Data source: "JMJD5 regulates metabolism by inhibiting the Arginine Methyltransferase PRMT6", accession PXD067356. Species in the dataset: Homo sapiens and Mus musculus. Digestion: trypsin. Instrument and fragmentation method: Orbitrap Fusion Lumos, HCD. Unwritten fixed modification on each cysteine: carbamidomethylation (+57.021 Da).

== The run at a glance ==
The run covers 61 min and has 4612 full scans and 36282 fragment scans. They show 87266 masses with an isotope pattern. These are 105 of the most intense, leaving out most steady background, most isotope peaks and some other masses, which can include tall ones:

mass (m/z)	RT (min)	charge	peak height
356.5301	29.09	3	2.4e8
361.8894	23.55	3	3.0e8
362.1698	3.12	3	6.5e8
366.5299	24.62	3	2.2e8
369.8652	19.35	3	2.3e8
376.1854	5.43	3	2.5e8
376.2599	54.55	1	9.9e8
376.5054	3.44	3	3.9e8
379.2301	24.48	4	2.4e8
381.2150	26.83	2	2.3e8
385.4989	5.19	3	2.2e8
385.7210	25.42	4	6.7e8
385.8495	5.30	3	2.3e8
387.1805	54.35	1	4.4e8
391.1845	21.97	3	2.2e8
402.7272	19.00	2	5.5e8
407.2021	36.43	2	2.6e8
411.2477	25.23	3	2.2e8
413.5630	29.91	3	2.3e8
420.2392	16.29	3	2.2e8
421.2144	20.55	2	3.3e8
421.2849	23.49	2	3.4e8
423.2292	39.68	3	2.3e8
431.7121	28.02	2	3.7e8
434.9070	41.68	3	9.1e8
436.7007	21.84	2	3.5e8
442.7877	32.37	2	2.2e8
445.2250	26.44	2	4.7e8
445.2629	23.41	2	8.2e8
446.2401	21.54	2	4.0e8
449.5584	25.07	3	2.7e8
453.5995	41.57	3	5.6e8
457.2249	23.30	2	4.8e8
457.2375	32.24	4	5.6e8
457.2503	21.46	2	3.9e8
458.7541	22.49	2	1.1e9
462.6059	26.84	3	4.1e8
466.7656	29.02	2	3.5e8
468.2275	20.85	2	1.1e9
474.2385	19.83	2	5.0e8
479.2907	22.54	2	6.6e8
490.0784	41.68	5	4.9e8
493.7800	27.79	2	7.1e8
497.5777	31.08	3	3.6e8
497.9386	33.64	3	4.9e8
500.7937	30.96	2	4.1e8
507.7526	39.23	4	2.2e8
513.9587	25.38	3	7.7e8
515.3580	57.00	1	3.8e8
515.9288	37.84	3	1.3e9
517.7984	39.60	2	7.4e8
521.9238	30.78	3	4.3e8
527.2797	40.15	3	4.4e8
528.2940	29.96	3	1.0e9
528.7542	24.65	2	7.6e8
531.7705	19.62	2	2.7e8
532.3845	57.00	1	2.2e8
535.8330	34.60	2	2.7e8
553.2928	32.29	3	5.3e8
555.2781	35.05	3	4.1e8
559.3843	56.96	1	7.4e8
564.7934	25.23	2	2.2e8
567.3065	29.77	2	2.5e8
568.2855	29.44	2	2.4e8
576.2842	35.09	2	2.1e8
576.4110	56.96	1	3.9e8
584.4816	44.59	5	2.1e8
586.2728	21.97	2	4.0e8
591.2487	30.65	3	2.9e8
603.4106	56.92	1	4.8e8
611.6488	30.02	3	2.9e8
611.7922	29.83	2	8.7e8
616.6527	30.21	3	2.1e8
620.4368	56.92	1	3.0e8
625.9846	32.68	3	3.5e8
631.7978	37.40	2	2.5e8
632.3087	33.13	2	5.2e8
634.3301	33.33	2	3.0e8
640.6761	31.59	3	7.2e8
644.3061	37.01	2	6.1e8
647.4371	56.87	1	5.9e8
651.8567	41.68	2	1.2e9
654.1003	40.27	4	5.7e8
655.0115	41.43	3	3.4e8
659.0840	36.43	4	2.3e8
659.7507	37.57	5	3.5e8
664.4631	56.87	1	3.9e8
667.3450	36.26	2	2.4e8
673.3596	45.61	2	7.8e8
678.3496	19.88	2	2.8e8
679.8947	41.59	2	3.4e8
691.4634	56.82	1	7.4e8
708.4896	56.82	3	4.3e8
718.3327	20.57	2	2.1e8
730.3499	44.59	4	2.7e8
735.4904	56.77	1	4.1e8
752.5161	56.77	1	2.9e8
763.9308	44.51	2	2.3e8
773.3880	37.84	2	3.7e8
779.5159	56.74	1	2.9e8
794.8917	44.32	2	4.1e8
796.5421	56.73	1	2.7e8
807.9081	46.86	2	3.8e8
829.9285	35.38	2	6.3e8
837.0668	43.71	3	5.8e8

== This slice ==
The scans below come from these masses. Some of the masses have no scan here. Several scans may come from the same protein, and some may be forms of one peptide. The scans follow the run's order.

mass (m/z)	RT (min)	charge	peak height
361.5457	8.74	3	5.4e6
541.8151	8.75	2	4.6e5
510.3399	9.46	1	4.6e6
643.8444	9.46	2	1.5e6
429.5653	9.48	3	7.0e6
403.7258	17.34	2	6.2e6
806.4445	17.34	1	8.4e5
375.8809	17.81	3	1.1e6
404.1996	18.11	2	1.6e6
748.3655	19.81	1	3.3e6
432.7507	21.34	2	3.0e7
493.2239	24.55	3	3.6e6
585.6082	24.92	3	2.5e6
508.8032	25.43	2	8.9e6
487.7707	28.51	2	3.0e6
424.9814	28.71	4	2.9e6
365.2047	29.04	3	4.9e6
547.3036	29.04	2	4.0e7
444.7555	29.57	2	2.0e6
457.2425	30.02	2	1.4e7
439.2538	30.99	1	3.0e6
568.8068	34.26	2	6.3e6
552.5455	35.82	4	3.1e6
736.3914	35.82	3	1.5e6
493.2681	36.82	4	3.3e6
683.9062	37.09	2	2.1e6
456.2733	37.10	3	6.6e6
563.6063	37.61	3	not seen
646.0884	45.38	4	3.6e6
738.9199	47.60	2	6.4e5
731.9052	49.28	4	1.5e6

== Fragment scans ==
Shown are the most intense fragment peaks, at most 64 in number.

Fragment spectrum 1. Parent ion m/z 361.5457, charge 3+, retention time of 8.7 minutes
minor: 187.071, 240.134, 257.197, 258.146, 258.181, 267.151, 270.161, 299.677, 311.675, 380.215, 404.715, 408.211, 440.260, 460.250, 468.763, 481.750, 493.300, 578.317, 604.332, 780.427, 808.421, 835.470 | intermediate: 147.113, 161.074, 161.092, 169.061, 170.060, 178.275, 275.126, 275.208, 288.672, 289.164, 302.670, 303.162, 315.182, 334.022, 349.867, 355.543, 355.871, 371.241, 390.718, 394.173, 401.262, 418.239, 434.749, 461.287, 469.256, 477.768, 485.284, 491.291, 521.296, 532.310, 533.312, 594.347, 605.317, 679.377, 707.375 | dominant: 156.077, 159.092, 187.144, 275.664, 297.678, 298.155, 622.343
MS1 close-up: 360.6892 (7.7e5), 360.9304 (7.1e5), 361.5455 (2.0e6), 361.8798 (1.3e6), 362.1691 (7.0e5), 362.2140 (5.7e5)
Annotation:
147.113 y1 +K
275.208 y2 +K
461.287 y3 +W
299.677 y4²⁺ +H
434.749 y6²⁺ +RN
491.291 y7²⁺ +L
371.241 b3 +TLR
485.284 b4 +N
622.343 b5 +H
311.675 b5²⁺
808.421 b6 +W
404.715 b6²⁺
468.763 b7²⁺ +K
257.197 y2-H2O
258.181 y2-NH3
604.332 b5-H2O
605.317 b5-NH3
302.670 b5-H2O²⁺
303.162 b5-NH3²⁺
460.250 b7-NH3²⁺
187.144 a2
594.347 a5
780.427 a6
355.543 precursor-H2O³⁺
355.871 precursor-NH3³⁺
315.182 internal WK
408.211 internal RNH
521.296 internal LRNH
159.092 immonium W
Call: TLRNHWKK, probability 0.99

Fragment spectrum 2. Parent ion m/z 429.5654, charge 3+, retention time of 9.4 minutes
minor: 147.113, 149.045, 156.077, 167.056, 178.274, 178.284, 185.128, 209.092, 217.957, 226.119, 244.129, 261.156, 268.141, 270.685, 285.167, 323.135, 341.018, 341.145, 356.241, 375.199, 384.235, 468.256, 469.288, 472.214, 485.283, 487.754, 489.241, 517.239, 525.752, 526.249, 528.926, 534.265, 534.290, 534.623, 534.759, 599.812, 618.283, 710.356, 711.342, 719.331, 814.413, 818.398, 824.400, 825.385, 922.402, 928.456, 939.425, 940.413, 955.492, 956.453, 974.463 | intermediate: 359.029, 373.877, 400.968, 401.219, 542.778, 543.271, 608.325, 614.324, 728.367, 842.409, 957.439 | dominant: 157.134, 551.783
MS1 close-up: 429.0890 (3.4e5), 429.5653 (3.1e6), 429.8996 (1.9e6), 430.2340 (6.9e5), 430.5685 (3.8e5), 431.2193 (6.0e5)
Annotation:
147.113 y1 +K
261.156 y2 +N
375.199 y3 +N
489.241 y4 +N
618.283 y5 +E
719.331 y6 +T
818.398 y7 +V
487.754 y8²⁺ +R
551.783 y9²⁺ +Q
608.325 y10²⁺ +I
185.128 b2 +AI
469.288 b4 +QR
244.129 y2-NH3
472.214 y4-NH3
542.778 y9-H2O²⁺
543.271 y9-NH3²⁺
599.812 y10-NH3²⁺
157.134 a2
285.167 internal QR
384.235 internal QRV
485.283 internal QRVT
Call: AIQRVTENNNK, probability 0.99

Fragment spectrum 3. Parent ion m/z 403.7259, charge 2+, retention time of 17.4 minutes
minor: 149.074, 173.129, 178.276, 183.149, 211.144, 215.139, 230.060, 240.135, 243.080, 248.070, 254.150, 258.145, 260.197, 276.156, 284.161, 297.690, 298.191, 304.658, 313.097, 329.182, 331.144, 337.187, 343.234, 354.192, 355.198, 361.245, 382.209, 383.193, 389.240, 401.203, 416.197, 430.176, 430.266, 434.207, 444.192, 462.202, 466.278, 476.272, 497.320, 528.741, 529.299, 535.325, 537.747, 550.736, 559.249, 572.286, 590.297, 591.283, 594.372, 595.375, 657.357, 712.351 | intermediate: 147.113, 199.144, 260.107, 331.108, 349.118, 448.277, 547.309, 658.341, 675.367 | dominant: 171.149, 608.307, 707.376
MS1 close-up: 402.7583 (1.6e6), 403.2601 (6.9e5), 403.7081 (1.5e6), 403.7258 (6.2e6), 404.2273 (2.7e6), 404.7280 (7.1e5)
Annotation:
147.113 y1 +K
260.197 y2 +L
361.245 y3 +T
448.277 y4 +S
608.307 y5 +C
304.658 y5²⁺
707.376 y6 +V
354.192 y6²⁺
199.144 b2 +VV
343.234 y3-H2O
430.266 y4-H2O
590.297 y5-H2O
591.283 y5-NH3
171.149 a2
215.139 internal TL
230.060 internal CS-H2O
248.070 internal CS
331.108 internal CST-H2O
349.118 internal CST
462.202 internal CSTL
Call: VVCSTLK, probability 0.99
Likely also present: MQASIEK, 2+, precursor 403.71. Ions: b2 260.107, y2 276.156, b3 331.144, y3 389.240, y4 476.272, y5 547.309, y6 675.367

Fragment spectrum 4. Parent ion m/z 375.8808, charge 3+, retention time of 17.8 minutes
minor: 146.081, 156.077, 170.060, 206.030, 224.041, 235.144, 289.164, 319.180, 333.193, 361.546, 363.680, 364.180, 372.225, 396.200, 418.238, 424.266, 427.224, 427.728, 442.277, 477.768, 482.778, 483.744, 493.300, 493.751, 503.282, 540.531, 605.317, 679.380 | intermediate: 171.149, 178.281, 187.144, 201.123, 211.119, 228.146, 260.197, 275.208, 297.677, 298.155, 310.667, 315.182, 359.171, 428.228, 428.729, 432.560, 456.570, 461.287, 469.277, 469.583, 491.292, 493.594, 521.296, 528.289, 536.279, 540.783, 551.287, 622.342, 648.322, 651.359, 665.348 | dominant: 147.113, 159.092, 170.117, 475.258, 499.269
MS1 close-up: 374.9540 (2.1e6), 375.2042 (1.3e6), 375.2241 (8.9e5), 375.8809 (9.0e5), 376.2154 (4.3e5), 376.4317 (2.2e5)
Compared with scan 1, the neutral mass is about 43.01 Da heavier. Shared peaks include scan 1's y1, y2, y3 and y7²⁺. Moved by the same mass: scan 1's b4 to 528.289, b5 to 665.348.
Annotation:
147.113 y1 +K
275.208 y2 +K
461.287 y3 +W
491.292 y7²⁺
528.289 b4
665.348 b5 +H
482.778 y7-NH3²⁺
648.322 b5-NH3
521.296 internal LRNH
159.092 immonium W
Call: (+43.01)-TLRNHWKK, probability 0.85

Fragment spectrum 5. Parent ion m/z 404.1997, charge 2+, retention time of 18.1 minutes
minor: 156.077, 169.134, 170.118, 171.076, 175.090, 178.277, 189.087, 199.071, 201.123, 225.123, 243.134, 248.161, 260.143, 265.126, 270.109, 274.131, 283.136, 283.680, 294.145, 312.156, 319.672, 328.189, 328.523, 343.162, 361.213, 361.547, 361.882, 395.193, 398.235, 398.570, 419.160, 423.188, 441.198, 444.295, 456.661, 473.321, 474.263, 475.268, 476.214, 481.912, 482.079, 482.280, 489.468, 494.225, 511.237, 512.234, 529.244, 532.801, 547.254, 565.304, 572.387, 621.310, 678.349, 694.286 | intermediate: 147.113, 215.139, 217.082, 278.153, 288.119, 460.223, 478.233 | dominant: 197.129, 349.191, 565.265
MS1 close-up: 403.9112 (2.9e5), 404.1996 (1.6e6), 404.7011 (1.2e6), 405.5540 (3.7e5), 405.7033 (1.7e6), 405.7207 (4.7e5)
Annotation:
147.113 y1 +K
278.153 y2 +M
349.191 y3 +A
478.233 y4 +E
565.265 y5 +S
283.136 y5²⁺
678.349 y6 +I
243.134 b2 +EI
260.143 y2-H2O
460.223 y4-H2O
547.254 y5-H2O
274.131 y5-H2O²⁺
225.123 b2-H2O
312.156 b3-H2O
441.198 b4-H2O
512.234 b5-H2O
215.139 a2
395.193 precursor-H2O²⁺
189.087 internal SE-CO
199.071 internal SE-H2O
201.123 internal IS
217.082 internal SE
270.109 internal SEA-H2O
288.119 internal SEA
419.160 internal SEAM
Call: EISEAMK, probability 0.99

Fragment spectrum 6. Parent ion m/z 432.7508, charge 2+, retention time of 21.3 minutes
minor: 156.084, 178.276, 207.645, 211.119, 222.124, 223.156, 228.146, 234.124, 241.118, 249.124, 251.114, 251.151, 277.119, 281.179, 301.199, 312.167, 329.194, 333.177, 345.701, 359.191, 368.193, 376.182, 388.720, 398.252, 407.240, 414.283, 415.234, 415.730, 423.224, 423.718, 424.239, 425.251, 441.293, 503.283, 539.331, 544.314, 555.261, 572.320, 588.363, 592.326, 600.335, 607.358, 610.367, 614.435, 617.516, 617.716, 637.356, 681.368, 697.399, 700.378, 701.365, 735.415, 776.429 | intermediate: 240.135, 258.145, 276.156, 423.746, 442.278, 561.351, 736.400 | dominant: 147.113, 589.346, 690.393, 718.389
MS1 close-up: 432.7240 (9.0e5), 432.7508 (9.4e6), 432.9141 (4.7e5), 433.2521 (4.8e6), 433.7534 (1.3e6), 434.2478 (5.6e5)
Annotation:
147.113 y1 +K
276.156 y2 +E
423.224 y3 +F
637.356 y5 +TL
228.146 b2 +AR
329.194 b3 +T
442.278 b4 +L
589.346 b5 +F
718.389 b6 +E
258.145 y2-H2O
776.429 y6-NH3
388.720 y6-NH3²⁺
211.119 b2-NH3
312.167 b3-NH3
425.251 b4-NH3
572.320 b5-NH3
700.378 b6-H2O
701.365 b6-NH3
301.199 a3
414.283 a4
561.351 a5
690.393 a6
423.746 precursor-H2O²⁺
424.239 precursor-NH3²⁺
249.124 internal FE-CO
277.119 internal FE
Call: ARTLFEK, probability 0.99

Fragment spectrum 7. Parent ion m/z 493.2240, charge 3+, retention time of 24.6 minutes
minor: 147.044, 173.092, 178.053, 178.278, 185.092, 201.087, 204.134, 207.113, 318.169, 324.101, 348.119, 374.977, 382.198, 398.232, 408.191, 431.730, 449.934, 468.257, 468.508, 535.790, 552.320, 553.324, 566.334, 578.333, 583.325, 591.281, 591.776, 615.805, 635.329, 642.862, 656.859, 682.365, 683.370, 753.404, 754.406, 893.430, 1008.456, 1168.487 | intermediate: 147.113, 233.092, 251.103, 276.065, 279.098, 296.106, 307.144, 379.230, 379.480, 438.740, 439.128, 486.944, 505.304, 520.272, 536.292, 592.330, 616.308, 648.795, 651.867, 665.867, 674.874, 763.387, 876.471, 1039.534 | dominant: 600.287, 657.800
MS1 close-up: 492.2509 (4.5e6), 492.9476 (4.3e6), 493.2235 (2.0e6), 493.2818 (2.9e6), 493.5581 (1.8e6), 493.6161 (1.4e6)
Annotation:
147.113 y1 +K
307.144 y2 +C
408.191 y3 +T
635.329 y5 +RA
318.169 y5²⁺
763.387 y6 +Q
382.198 y6²⁺
876.471 y7 +L
438.740 y7²⁺
1039.534 y8 +Y
520.272 y8²⁺
600.287 y9²⁺ +C
657.800 y10²⁺ +D
279.098 b2 +YD
439.128 b3 +C
591.281 y9-H2O²⁺
591.776 y9-NH3²⁺
648.795 y10-H2O²⁺
251.103 a2
173.092 internal AT
276.065 internal DC
296.106 internal CY-CO
324.101 internal CY
Call: YDCYLQRATCK, probability 0.99

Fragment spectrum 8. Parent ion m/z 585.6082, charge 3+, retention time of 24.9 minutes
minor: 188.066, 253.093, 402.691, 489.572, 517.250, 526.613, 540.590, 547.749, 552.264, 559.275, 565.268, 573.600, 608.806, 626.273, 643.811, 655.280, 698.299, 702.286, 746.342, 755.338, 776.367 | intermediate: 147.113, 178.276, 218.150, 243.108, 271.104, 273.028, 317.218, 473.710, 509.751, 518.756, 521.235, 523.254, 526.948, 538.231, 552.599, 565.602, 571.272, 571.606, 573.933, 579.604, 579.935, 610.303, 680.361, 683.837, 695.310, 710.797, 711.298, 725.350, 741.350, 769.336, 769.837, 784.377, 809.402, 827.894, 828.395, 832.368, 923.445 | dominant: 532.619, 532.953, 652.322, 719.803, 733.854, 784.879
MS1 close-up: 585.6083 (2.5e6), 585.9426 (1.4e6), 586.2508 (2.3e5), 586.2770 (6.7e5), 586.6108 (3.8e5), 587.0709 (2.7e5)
Annotation:
147.113 y1 +K
218.150 y2 +A
317.218 y3 +V
680.361 y6 +FSE
809.402 y7 +E
923.445 y8 +N
608.806 y10²⁺ +RH
652.322 y11²⁺ +S
733.854 y12²⁺ +Y
489.572 y12³⁺
784.377 y13²⁺ +T
523.254 y13³⁺
827.894 y14²⁺ +S
552.264 y14³⁺
188.066 b2 +(+43.01)-GS
695.310 b6
832.368 b7 +H
473.710 b8²⁺ +N
538.231 b9²⁺ +E
655.280 b11²⁺ +FS
719.803 b12²⁺ +E
769.336 b13²⁺ +V
643.811 y11-NH3²⁺
271.104 b3-H2O
710.797 b12-H2O²⁺
579.604 precursor-H2O³⁺
579.935 precursor-NH3³⁺
552.599 y14³⁺ M+1
711.298 b12-H2O²⁺ M+1
769.837 b13²⁺ M+1
784.879 y13²⁺ M+1
828.395 y14²⁺ M+1
Call: (+43.01)-GSTYSRHNEFSEVAK, probability 0.85

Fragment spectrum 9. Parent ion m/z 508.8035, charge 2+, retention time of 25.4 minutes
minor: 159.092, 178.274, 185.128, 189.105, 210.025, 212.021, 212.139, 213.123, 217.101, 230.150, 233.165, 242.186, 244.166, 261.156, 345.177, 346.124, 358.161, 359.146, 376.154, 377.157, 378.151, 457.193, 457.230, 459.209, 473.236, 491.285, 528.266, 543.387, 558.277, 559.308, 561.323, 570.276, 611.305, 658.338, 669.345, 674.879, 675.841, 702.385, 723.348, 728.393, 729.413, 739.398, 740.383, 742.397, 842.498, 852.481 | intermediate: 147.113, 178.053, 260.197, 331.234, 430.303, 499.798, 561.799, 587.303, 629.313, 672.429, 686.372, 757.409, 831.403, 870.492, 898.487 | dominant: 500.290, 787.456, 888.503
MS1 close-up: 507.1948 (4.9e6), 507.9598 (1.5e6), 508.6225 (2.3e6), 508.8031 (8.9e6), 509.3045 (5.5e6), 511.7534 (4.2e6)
Annotation:
147.113 y1 +K
260.197 y2 +L
331.234 y3 +A
430.303 y4 +V
543.387 y5 +I
672.429 y6 +E
787.456 y7 +D
888.503 y8 +T
230.150 b2 +KT
345.177 b3 +D
587.303 b5 +EI
686.372 b6 +V
757.409 b7 +A
870.492 b8 +L
242.186 y2-H2O
212.139 b2-H2O
213.123 b2-NH3
457.193 b4-NH3
570.276 b5-NH3
669.345 b6-NH3
739.398 b7-H2O
740.383 b7-NH3
852.481 b8-H2O
559.308 a5
729.413 a7
842.498 a8
499.798 precursor-H2O²⁺
500.290 precursor-NH3²⁺
185.128 internal AL
346.124 internal TDE
358.161 internal DEI
457.230 internal DEIV
459.209 internal TDEI
Call: KTDEIVALK, probability 0.99

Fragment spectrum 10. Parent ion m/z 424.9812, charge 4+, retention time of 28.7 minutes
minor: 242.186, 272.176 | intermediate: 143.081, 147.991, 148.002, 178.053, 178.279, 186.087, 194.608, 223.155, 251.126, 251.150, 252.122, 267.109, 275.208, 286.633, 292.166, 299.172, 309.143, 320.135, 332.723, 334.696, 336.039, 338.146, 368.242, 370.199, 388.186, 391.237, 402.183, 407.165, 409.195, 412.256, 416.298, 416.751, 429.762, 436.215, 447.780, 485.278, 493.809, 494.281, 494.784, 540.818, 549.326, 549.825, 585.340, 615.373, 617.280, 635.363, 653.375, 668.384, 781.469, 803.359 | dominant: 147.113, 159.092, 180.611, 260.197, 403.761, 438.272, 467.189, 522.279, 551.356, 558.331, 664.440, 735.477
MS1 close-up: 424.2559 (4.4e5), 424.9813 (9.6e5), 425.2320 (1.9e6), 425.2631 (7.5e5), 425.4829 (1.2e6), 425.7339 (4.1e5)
Annotation:
147.113 y1 +K
260.197 y2 +L
668.384 y5 +HRD
334.696 y5²⁺
781.469 y6 +L
391.237 y6²⁺
447.780 y7²⁺ +I
540.818 y8²⁺ +W
251.150 b2 +HL
194.608 b3²⁺ +H
252.122 b4²⁺ +D
617.280 b5 +N
309.143 b5²⁺
803.359 b6 +W
402.183 b6²⁺
242.186 y2-H2O
370.199 b3-H2O
223.155 a2
409.195 internal HRD
522.279 internal LHRD
159.092 immonium W
Call: HLHDNWILHRDLK, probability 0.99

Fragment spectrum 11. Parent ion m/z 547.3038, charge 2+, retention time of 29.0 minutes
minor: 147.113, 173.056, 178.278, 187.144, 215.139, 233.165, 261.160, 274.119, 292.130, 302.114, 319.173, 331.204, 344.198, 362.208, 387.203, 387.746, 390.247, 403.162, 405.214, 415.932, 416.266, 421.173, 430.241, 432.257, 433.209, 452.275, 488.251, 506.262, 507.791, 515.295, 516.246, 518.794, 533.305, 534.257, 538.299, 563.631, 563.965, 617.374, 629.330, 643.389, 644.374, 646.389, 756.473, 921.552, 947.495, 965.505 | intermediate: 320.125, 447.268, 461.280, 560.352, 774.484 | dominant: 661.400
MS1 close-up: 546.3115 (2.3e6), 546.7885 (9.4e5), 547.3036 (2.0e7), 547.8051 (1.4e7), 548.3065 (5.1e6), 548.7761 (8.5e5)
Annotation:
147.113 y1 +K
390.247 y3 +SR
447.268 y4 +G
560.352 y5 +I
661.400 y6 +T
331.204 y6²⁺
774.484 y7 +I
387.746 y7²⁺
921.552 y8 +F
461.280 y8²⁺
518.794 y9²⁺ +D
173.056 b2 +GD
320.125 b3 +F
433.209 b4 +I
534.257 b5 +T
947.495 b9
430.241 y4-NH3
643.389 y6-H2O
644.374 y6-NH3
756.473 y7-H2O
452.275 y8-H2O²⁺
302.114 b3-H2O
516.246 b5-H2O
629.330 b6-H2O
292.130 a3
405.214 a4
506.262 a5
538.299 precursor-H2O²⁺
187.144 internal IT-CO
215.139 internal IT
233.165 internal FI-CO
261.160 internal FI
344.198 internal FIT-H2O
362.208 internal FIT
Call: GDFITIGSRK, probability 0.99

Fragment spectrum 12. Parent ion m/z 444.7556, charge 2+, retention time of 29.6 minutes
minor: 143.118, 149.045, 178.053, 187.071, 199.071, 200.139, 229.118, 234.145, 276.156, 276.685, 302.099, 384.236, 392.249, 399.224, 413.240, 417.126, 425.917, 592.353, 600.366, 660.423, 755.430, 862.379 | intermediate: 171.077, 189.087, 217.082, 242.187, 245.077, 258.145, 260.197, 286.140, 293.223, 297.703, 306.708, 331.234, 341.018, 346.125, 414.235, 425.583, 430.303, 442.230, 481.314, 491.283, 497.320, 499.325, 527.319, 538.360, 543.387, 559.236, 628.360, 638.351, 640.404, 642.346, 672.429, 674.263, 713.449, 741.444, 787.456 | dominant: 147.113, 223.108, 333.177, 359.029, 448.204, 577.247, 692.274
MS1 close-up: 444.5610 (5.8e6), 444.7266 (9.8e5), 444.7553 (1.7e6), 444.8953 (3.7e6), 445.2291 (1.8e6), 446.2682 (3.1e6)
Compared with scan 9, the neutral mass is about 128.10 Da lighter. Recurring here: that scan's y1, y2, y3, y4, y5, y6 and y7. Shifted by that mass: that scan's b3 to 217.082 (b2 here).
Annotation:
147.113 y1 +K
260.197 y2 +L
331.234 y3 +A
430.303 y4 +V
543.387 y5 +I
672.429 y6 +E
787.456 y7 +D
217.082 b2 +TD
346.125 b3 +E
199.071 b2-H2O
189.087 a2
413.240 internal EIVA
Call: TDEIVALK, probability 0.99
Likely also present: LKLDGLDEDGEK, 3+, precursor 444.56. Ions: b2 242.187, y2 276.156, y3 333.177, y4 448.204, b5 527.319, y5 577.247, b6 640.404, y6 692.274, b7 755.430, y8 862.379

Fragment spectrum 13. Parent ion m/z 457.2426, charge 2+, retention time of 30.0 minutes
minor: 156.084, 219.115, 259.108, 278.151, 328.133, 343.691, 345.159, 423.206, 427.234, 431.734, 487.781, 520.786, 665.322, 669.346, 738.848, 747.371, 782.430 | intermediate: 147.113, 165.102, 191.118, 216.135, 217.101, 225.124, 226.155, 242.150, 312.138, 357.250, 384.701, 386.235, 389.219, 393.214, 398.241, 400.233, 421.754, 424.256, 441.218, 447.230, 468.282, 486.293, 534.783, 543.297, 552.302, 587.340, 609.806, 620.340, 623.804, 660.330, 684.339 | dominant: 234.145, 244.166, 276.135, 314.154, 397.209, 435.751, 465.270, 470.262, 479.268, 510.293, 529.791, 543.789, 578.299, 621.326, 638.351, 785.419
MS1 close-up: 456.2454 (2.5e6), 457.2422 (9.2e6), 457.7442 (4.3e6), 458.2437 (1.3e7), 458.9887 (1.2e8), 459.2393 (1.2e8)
Annotation:
147.113 y1 +K
234.145 y2 +S
397.209 y3 +Y
510.293 y4 +L
638.351 y5 +Q
785.419 y6 +F
393.214 y6²⁺
276.135 b3 +GAF
216.135 y2-H2O
620.340 y5-H2O
621.326 y5-NH3
384.701 y6-NH3²⁺
389.219 internal FQL
Call: GAFQLYSK, probability 0.99

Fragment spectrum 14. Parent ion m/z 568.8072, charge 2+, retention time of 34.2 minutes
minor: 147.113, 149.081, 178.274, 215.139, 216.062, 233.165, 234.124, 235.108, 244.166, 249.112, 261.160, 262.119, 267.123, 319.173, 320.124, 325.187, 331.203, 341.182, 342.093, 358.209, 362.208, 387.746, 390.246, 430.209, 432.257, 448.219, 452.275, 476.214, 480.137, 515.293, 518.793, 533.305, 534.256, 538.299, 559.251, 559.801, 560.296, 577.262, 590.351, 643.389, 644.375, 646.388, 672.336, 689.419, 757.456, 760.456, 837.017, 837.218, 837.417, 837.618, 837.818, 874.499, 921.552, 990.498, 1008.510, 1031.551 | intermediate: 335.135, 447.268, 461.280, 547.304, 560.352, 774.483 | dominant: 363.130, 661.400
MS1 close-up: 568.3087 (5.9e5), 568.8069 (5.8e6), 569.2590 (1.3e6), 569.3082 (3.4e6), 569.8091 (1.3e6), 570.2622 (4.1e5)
Against scan 11, this peptide measures about 43.01 Da heavier. The peaks in common include scan 11's y5, y6, y6²⁺, y7, y7²⁺, y8, y8²⁺ and y9²⁺. Moved by the same mass: that scan's b2 to 216.062, b3 to 363.130, b4 to 476.214, b5 to 577.262, b9 to 990.498.
Annotation:
147.113 y1 +K
390.246 y3 +SR
447.268 y4 +G
560.352 y5 +I
661.400 y6 +T
331.203 y6²⁺
774.483 y7 +I
387.746 y7²⁺
921.552 y8 +F
461.280 y8²⁺
518.793 y9²⁺ +D
216.062 b2 +(+43.01)-GD
363.130 b3 +F
476.214 b4 +I
577.262 b5 +T
990.498 b9
643.389 y6-H2O
644.375 y6-NH3
757.456 y7-NH3
452.275 y8-H2O²⁺
559.251 b5-H2O
672.336 b6-H2O
335.135 a3
448.219 a4
559.801 precursor-H2O²⁺
560.296 precursor-NH3²⁺
215.139 internal IT
233.165 internal FI-CO
261.160 internal FI
362.208 internal FIT
Call: (+43.01)-GDFITIGSRK, probability 0.90

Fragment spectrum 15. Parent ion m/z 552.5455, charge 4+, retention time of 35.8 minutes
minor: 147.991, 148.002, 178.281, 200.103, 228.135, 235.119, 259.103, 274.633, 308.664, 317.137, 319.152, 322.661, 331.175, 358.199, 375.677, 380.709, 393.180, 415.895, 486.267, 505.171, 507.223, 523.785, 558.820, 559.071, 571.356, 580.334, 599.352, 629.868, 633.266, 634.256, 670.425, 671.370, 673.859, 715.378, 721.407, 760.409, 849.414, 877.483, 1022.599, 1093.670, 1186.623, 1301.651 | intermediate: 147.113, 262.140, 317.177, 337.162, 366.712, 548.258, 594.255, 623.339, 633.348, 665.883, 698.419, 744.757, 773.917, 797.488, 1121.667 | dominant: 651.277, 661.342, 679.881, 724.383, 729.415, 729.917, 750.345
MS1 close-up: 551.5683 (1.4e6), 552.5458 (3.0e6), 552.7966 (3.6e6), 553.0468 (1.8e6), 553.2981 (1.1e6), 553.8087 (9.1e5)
Annotation:
147.113 y1 +K
262.140 y2 +D
393.180 y3 +M
507.223 y4 +N
594.255 y5 +S
651.277 y6 +G
750.345 y7 +V
375.677 y7²⁺
849.414 y8 +V
673.859 y12²⁺
724.383 y13²⁺ +T
773.917 y14²⁺ +V
200.103 b2 +AQ
337.162 b3 +H
548.258 b5 +PN
274.633 b5²⁺
661.342 b6 +I
331.175 b6²⁺
760.409 b7 +V
380.709 b7²⁺
558.820 b10²⁺ +TVR
623.339 b11²⁺ +E
415.895 b11³⁺
679.881 b12²⁺ +I
729.415 b13²⁺ +V
633.266 y6-H2O
634.256 y6-NH3
317.137 y6-H2O²⁺
715.378 y13-H2O²⁺
319.152 b3-H2O
322.661 b6-NH3²⁺
671.370 b12-NH3²⁺
633.348 a6
228.135 internal NI
235.119 internal HP
259.103 internal GSN
486.267 internal TVRE
729.917 b13²⁺ M+1
Call: AQHPNIVTVREIVVGSNMDK, probability 0.99

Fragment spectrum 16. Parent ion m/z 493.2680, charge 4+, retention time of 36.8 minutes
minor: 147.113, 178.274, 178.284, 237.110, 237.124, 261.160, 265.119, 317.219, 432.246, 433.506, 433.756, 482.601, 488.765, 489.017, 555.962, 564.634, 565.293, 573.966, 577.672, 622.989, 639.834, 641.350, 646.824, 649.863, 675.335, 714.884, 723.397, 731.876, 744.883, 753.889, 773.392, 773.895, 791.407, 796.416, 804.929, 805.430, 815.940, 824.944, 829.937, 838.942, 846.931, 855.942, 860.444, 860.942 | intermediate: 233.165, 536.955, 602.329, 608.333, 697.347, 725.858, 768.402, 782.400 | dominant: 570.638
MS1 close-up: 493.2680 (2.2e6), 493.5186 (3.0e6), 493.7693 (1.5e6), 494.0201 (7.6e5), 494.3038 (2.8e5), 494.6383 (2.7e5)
Annotation:
147.113 y1 +K
317.219 y3 +GL
432.246 y4 +D
649.863 y12²⁺
723.397 y13²⁺ +F
482.601 y13³⁺
804.929 y14²⁺ +Y
536.955 y14³⁺
570.638 y15³⁺ +T
608.333 y16³⁺ +L
261.160 b2 +FL
855.942 b15²⁺
641.350 y12-NH3²⁺
714.884 y13-NH3²⁺
796.416 y14-NH3²⁺
846.931 b15-H2O²⁺
233.165 a2
488.765 precursor-H2O⁴⁺
489.017 precursor-NH3⁴⁺
237.124 internal TY-CO
265.119 internal TY
805.430 y14²⁺ M+1
Call: FLTYFPGRRISAEDGLK, probability 0.99

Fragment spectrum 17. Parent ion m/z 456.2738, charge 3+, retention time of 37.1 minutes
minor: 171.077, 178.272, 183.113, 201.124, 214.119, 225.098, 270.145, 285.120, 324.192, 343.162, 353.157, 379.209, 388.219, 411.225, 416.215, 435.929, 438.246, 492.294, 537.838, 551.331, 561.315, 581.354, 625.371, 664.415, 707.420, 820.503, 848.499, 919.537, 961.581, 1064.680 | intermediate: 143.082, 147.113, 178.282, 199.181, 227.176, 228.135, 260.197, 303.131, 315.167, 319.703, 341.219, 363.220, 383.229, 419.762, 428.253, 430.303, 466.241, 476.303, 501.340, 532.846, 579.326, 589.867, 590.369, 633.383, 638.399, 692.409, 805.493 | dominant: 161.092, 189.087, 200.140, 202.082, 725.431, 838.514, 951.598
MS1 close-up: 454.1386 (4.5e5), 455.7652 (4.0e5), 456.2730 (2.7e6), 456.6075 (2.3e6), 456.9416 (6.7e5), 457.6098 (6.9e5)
Annotation:
147.113 y1 +K
260.197 y2 +L
430.303 y4 +GI
501.340 y5 +A
638.399 y6 +H
319.703 y6²⁺
725.431 y7 +S
363.220 y7²⁺
838.514 y8 +L
419.762 y8²⁺
951.598 y9 +L
476.303 y9²⁺
1064.680 y10 +L
532.846 y10²⁺
589.867 y11²⁺ +N
633.383 y12²⁺ +S
189.087 b2 +TS
303.131 b3 +N
416.215 b4 +L
707.420 y7-H2O
820.503 y8-H2O
581.354 y11-NH3²⁺
171.077 b2-H2O
285.120 b3-H2O
161.092 a2
388.219 a4
183.113 internal LS-H2O
199.181 internal LL-CO
200.140 internal NL-CO
201.124 internal LS
202.082 internal SN
225.098 internal SH
227.176 internal LL
228.135 internal NL
315.167 internal SNL
341.219 internal NLL
353.157 internal SHAG
379.209 internal HAGI
428.253 internal SNLL
590.369 y11²⁺ M+1
Call: TSNLLLSHAGILK, probability 0.99

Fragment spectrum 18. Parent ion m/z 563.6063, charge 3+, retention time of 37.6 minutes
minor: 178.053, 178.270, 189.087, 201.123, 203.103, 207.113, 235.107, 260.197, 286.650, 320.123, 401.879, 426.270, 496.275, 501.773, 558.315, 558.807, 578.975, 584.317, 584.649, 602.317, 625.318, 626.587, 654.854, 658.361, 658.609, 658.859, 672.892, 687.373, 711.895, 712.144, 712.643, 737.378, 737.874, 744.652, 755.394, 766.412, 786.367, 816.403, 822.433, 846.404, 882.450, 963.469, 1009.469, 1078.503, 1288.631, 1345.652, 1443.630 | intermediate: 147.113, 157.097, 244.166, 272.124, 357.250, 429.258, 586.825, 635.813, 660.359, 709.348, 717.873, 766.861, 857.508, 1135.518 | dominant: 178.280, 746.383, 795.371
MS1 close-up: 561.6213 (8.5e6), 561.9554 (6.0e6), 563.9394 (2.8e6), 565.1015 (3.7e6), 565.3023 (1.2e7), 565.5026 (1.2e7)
Annotation:
147.113 y1 +K
260.197 y2 +L
357.250 y3 +P
635.813 y11²⁺
709.348 y12²⁺ +F
766.861 y13²⁺ +D
795.371 y14²⁺ +G
157.097 b2 +VG
272.124 b3 +D
426.270 y4-H3PO4
501.773 y9-H3PO4²⁺
558.315 y10-H3PO4²⁺
586.825 y11-H3PO4²⁺
660.359 y12-H3PO4²⁺
717.873 y13-H3PO4²⁺
746.383 y14-H3PO4²⁺
786.367 y14-H2O²⁺
320.123 internal GDF
Call: VGDFGLAREYGS(+79.97)PLK, probability 0.99

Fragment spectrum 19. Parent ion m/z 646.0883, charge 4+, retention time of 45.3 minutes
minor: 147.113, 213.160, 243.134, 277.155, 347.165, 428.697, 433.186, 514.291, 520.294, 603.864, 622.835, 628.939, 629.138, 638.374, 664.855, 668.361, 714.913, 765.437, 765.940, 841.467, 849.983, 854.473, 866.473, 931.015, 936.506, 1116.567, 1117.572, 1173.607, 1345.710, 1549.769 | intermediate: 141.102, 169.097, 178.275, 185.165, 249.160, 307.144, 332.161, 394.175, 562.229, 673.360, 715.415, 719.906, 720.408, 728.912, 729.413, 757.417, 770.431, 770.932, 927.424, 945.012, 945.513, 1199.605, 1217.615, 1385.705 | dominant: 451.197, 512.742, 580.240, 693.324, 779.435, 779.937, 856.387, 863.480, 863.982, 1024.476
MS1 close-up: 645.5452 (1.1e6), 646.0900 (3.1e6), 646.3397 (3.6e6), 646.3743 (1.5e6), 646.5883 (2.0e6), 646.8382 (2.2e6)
Annotation:
147.113 y1 +K
307.144 y2 +C
394.175 y3 +S
451.197 y4 +G
580.240 y5 +E
693.324 y6 +L
347.165 y6²⁺
856.387 y7 +Y
428.697 y7²⁺
927.424 y8 +A
1024.476 y9 +P
512.742 y9²⁺
213.160 b2 +LV
668.361 b6
603.864 b11²⁺
728.912 b13²⁺ +SY
779.435 b14²⁺ +T
863.480 b16²⁺ +PA
945.012 b17²⁺ +Y
433.186 y4-H2O
562.229 y5-H2O
638.374 b12-H2O²⁺
719.906 b13-H2O²⁺
770.431 b14-H2O²⁺
854.473 b16-H2O²⁺
936.506 b17-NH3²⁺
185.165 a2
141.102 internal PA-CO
169.097 internal PA
243.134 internal LE
249.160 internal YL-CO
277.155 internal YL
332.161 internal PAY
720.408 b13-H2O²⁺ M+1
729.413 b13²⁺ M+1
770.932 b14-H2O²⁺ M+1
779.937 b14²⁺ M+1
863.982 b16²⁺ M+1
945.513 b17²⁺ M+1
Call: LVKPDDIGRLVSYTPAYLEGSCK, probability 0.99

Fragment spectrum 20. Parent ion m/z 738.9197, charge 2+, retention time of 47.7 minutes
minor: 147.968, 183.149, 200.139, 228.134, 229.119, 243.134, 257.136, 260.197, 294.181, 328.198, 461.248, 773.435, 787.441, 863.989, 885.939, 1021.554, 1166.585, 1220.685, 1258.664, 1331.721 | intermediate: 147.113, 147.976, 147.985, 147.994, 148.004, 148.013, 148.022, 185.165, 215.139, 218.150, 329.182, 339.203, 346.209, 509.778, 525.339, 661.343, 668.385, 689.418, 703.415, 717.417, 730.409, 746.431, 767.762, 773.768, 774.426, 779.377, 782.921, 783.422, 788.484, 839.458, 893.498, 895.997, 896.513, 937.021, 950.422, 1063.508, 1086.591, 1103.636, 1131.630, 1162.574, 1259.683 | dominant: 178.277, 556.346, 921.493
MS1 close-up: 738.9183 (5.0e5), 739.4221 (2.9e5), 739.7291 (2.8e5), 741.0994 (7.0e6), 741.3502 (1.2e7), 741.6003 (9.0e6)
Annotation:
147.113 y1 +K
218.150 y2 +A
346.209 y3 +Q
556.346 y5 +PI
703.415 y6 +F
257.136 b2 +(+43.01)-GR
661.343 b6
774.426 b7 +L
921.493 b8 +F
461.248 b8²⁺
509.778 b9²⁺ +P
1131.630 b10 +I
1259.683 b11 +Q
200.139 y2-H2O
328.198 y3-H2O
329.182 y3-NH3
746.431 a7
893.498 a8
1103.636 a10
730.409 precursor-NH3²⁺
339.203 internal PIQ
Call: (+43.01)-GRGVTFLFPIQAK, probability 0.65

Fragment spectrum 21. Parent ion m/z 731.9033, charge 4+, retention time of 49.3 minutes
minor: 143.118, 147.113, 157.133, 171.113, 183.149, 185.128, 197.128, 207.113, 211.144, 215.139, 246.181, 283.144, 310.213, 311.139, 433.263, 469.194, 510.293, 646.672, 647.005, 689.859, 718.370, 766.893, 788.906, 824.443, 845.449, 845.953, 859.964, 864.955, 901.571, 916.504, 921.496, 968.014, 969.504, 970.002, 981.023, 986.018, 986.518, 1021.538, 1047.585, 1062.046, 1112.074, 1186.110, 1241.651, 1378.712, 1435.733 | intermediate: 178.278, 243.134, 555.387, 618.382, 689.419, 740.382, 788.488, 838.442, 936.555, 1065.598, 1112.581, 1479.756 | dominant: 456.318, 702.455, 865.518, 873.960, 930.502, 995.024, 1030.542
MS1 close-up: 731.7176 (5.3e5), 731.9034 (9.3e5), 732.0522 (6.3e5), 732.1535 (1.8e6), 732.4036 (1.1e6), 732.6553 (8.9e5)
Annotation:
147.113 y1 +K
246.181 y2 +V
456.318 y4 +PL
555.387 y5 +V
702.455 y6 +F
865.518 y7 +Y
433.263 y7²⁺
936.555 y8 +A
1065.598 y9 +E
171.113 b2 +AV
1241.651 b11
1378.712 b12 +H
689.859 b12²⁺
1479.756 b13 +T
740.382 b13²⁺
788.906 b14²⁺ +P
838.442 b15²⁺ +V
873.960 b16²⁺ +A
930.502 b17²⁺ +L
995.024 b18²⁺ +E
1030.542 b19²⁺ +A
1112.074 b20²⁺ +Y
1047.585 y9-H2O
864.955 b16-H2O²⁺
921.496 b17-H2O²⁺
986.018 b18-H2O²⁺
986.518 b18-NH3²⁺
1021.538 b19-H2O²⁺
143.118 a2
157.133 internal AL-CO
183.149 internal PL-CO
185.128 internal AL
197.128 internal PV
211.144 internal PL
215.139 internal LE-CO
243.134 internal LE
283.144 internal YF-CO
310.213 internal VPL
311.139 internal YF
510.293 internal PVALE
1112.581 b20²⁺ M+1
Call: AVESLRQISQEHTPVALEAYFVPLVK, probability 0.99

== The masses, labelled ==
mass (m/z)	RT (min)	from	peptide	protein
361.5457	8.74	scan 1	TLRNHWKK	AGK
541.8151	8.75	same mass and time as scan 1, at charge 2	TLRNHWKK	AGK
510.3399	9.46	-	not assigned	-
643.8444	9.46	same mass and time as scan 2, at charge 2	AIQRVTENNNK	FBXO5
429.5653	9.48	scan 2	AIQRVTENNNK	FBXO5
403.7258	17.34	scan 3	VVCSTLK	FBXO5
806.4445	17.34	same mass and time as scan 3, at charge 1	VVCSTLK	FBXO5
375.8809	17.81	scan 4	(+43.01)-TLRNHWKK	AGK
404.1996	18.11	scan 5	EISEAMK	NSL1
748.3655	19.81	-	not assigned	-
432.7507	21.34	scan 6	ARTLFEK	AGK
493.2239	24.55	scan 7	YDCYLQRATCK	FBXO5
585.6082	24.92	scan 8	(+43.01)-GSTYSRHNEFSEVAK	FBXO5
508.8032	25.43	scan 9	KTDEIVALK	CDK11B (or a close relative)
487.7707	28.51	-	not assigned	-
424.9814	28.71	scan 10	HLHDNWILHRDLK	CDK11B (or a close relative)
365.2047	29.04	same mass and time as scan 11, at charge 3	GDFITIGSRK	AGK
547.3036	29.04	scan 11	GDFITIGSRK	AGK
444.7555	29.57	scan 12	TDEIVALK	CDK11B (or a close relative)
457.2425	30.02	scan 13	GAFQLYSK	FBXO5
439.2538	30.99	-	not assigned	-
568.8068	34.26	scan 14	(+43.01)-GDFITIGSRK	AGK
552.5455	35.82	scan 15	AQHPNIVTVREIVVGSNMDK	CDK11B (or a close relative)
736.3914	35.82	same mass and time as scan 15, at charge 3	AQHPNIVTVREIVVGSNMDK	CDK11B (or a close relative)
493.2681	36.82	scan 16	FLTYFPGRRISAEDGLK	CDK11B (or a close relative)
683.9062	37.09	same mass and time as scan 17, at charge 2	TSNLLLSHAGILK	CDK11B (or a close relative)
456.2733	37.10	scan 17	TSNLLLSHAGILK	CDK11B (or a close relative)
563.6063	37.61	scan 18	VGDFGLAREYGS(+79.97)PLK	CDK11B (or a close relative)
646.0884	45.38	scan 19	LVKPDDIGRLVSYTPAYLEGSCK	FBXO5
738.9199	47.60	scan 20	(+43.01)-GRGVTFLFPIQAK (uncertain)	DDX21, if the peptide is right
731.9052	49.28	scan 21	AVESLRQISQEHTPVALEAYFVPLVK	PPP2R1B

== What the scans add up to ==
- Scans 1, 4, 6, 11 and 14: 3 peptides of Acylglycerol kinase, mitochondrial (AGK, Q53H12). These scans cover residues 7-14, 76-82 and 343-352 of its 422 residues.
- Scans 2, 3, 7, 8, 13 and 19: 6 peptides of F-box only protein 5 (FBXO5, Q9UKT4). These scans cover residues 62-84, 200-206, 290-308, 353-367 and 387-397 of its 447 residues.
- Scans 9, 10, 12, 15, 16, 17 and 18: 7 peptides of Cyclin-dependent kinase 11B (CDK11B, P21127). These scans cover residues 459-467, 492-511, 552-592 and 703-719 of its 795 residues. Each could also come from a close relative.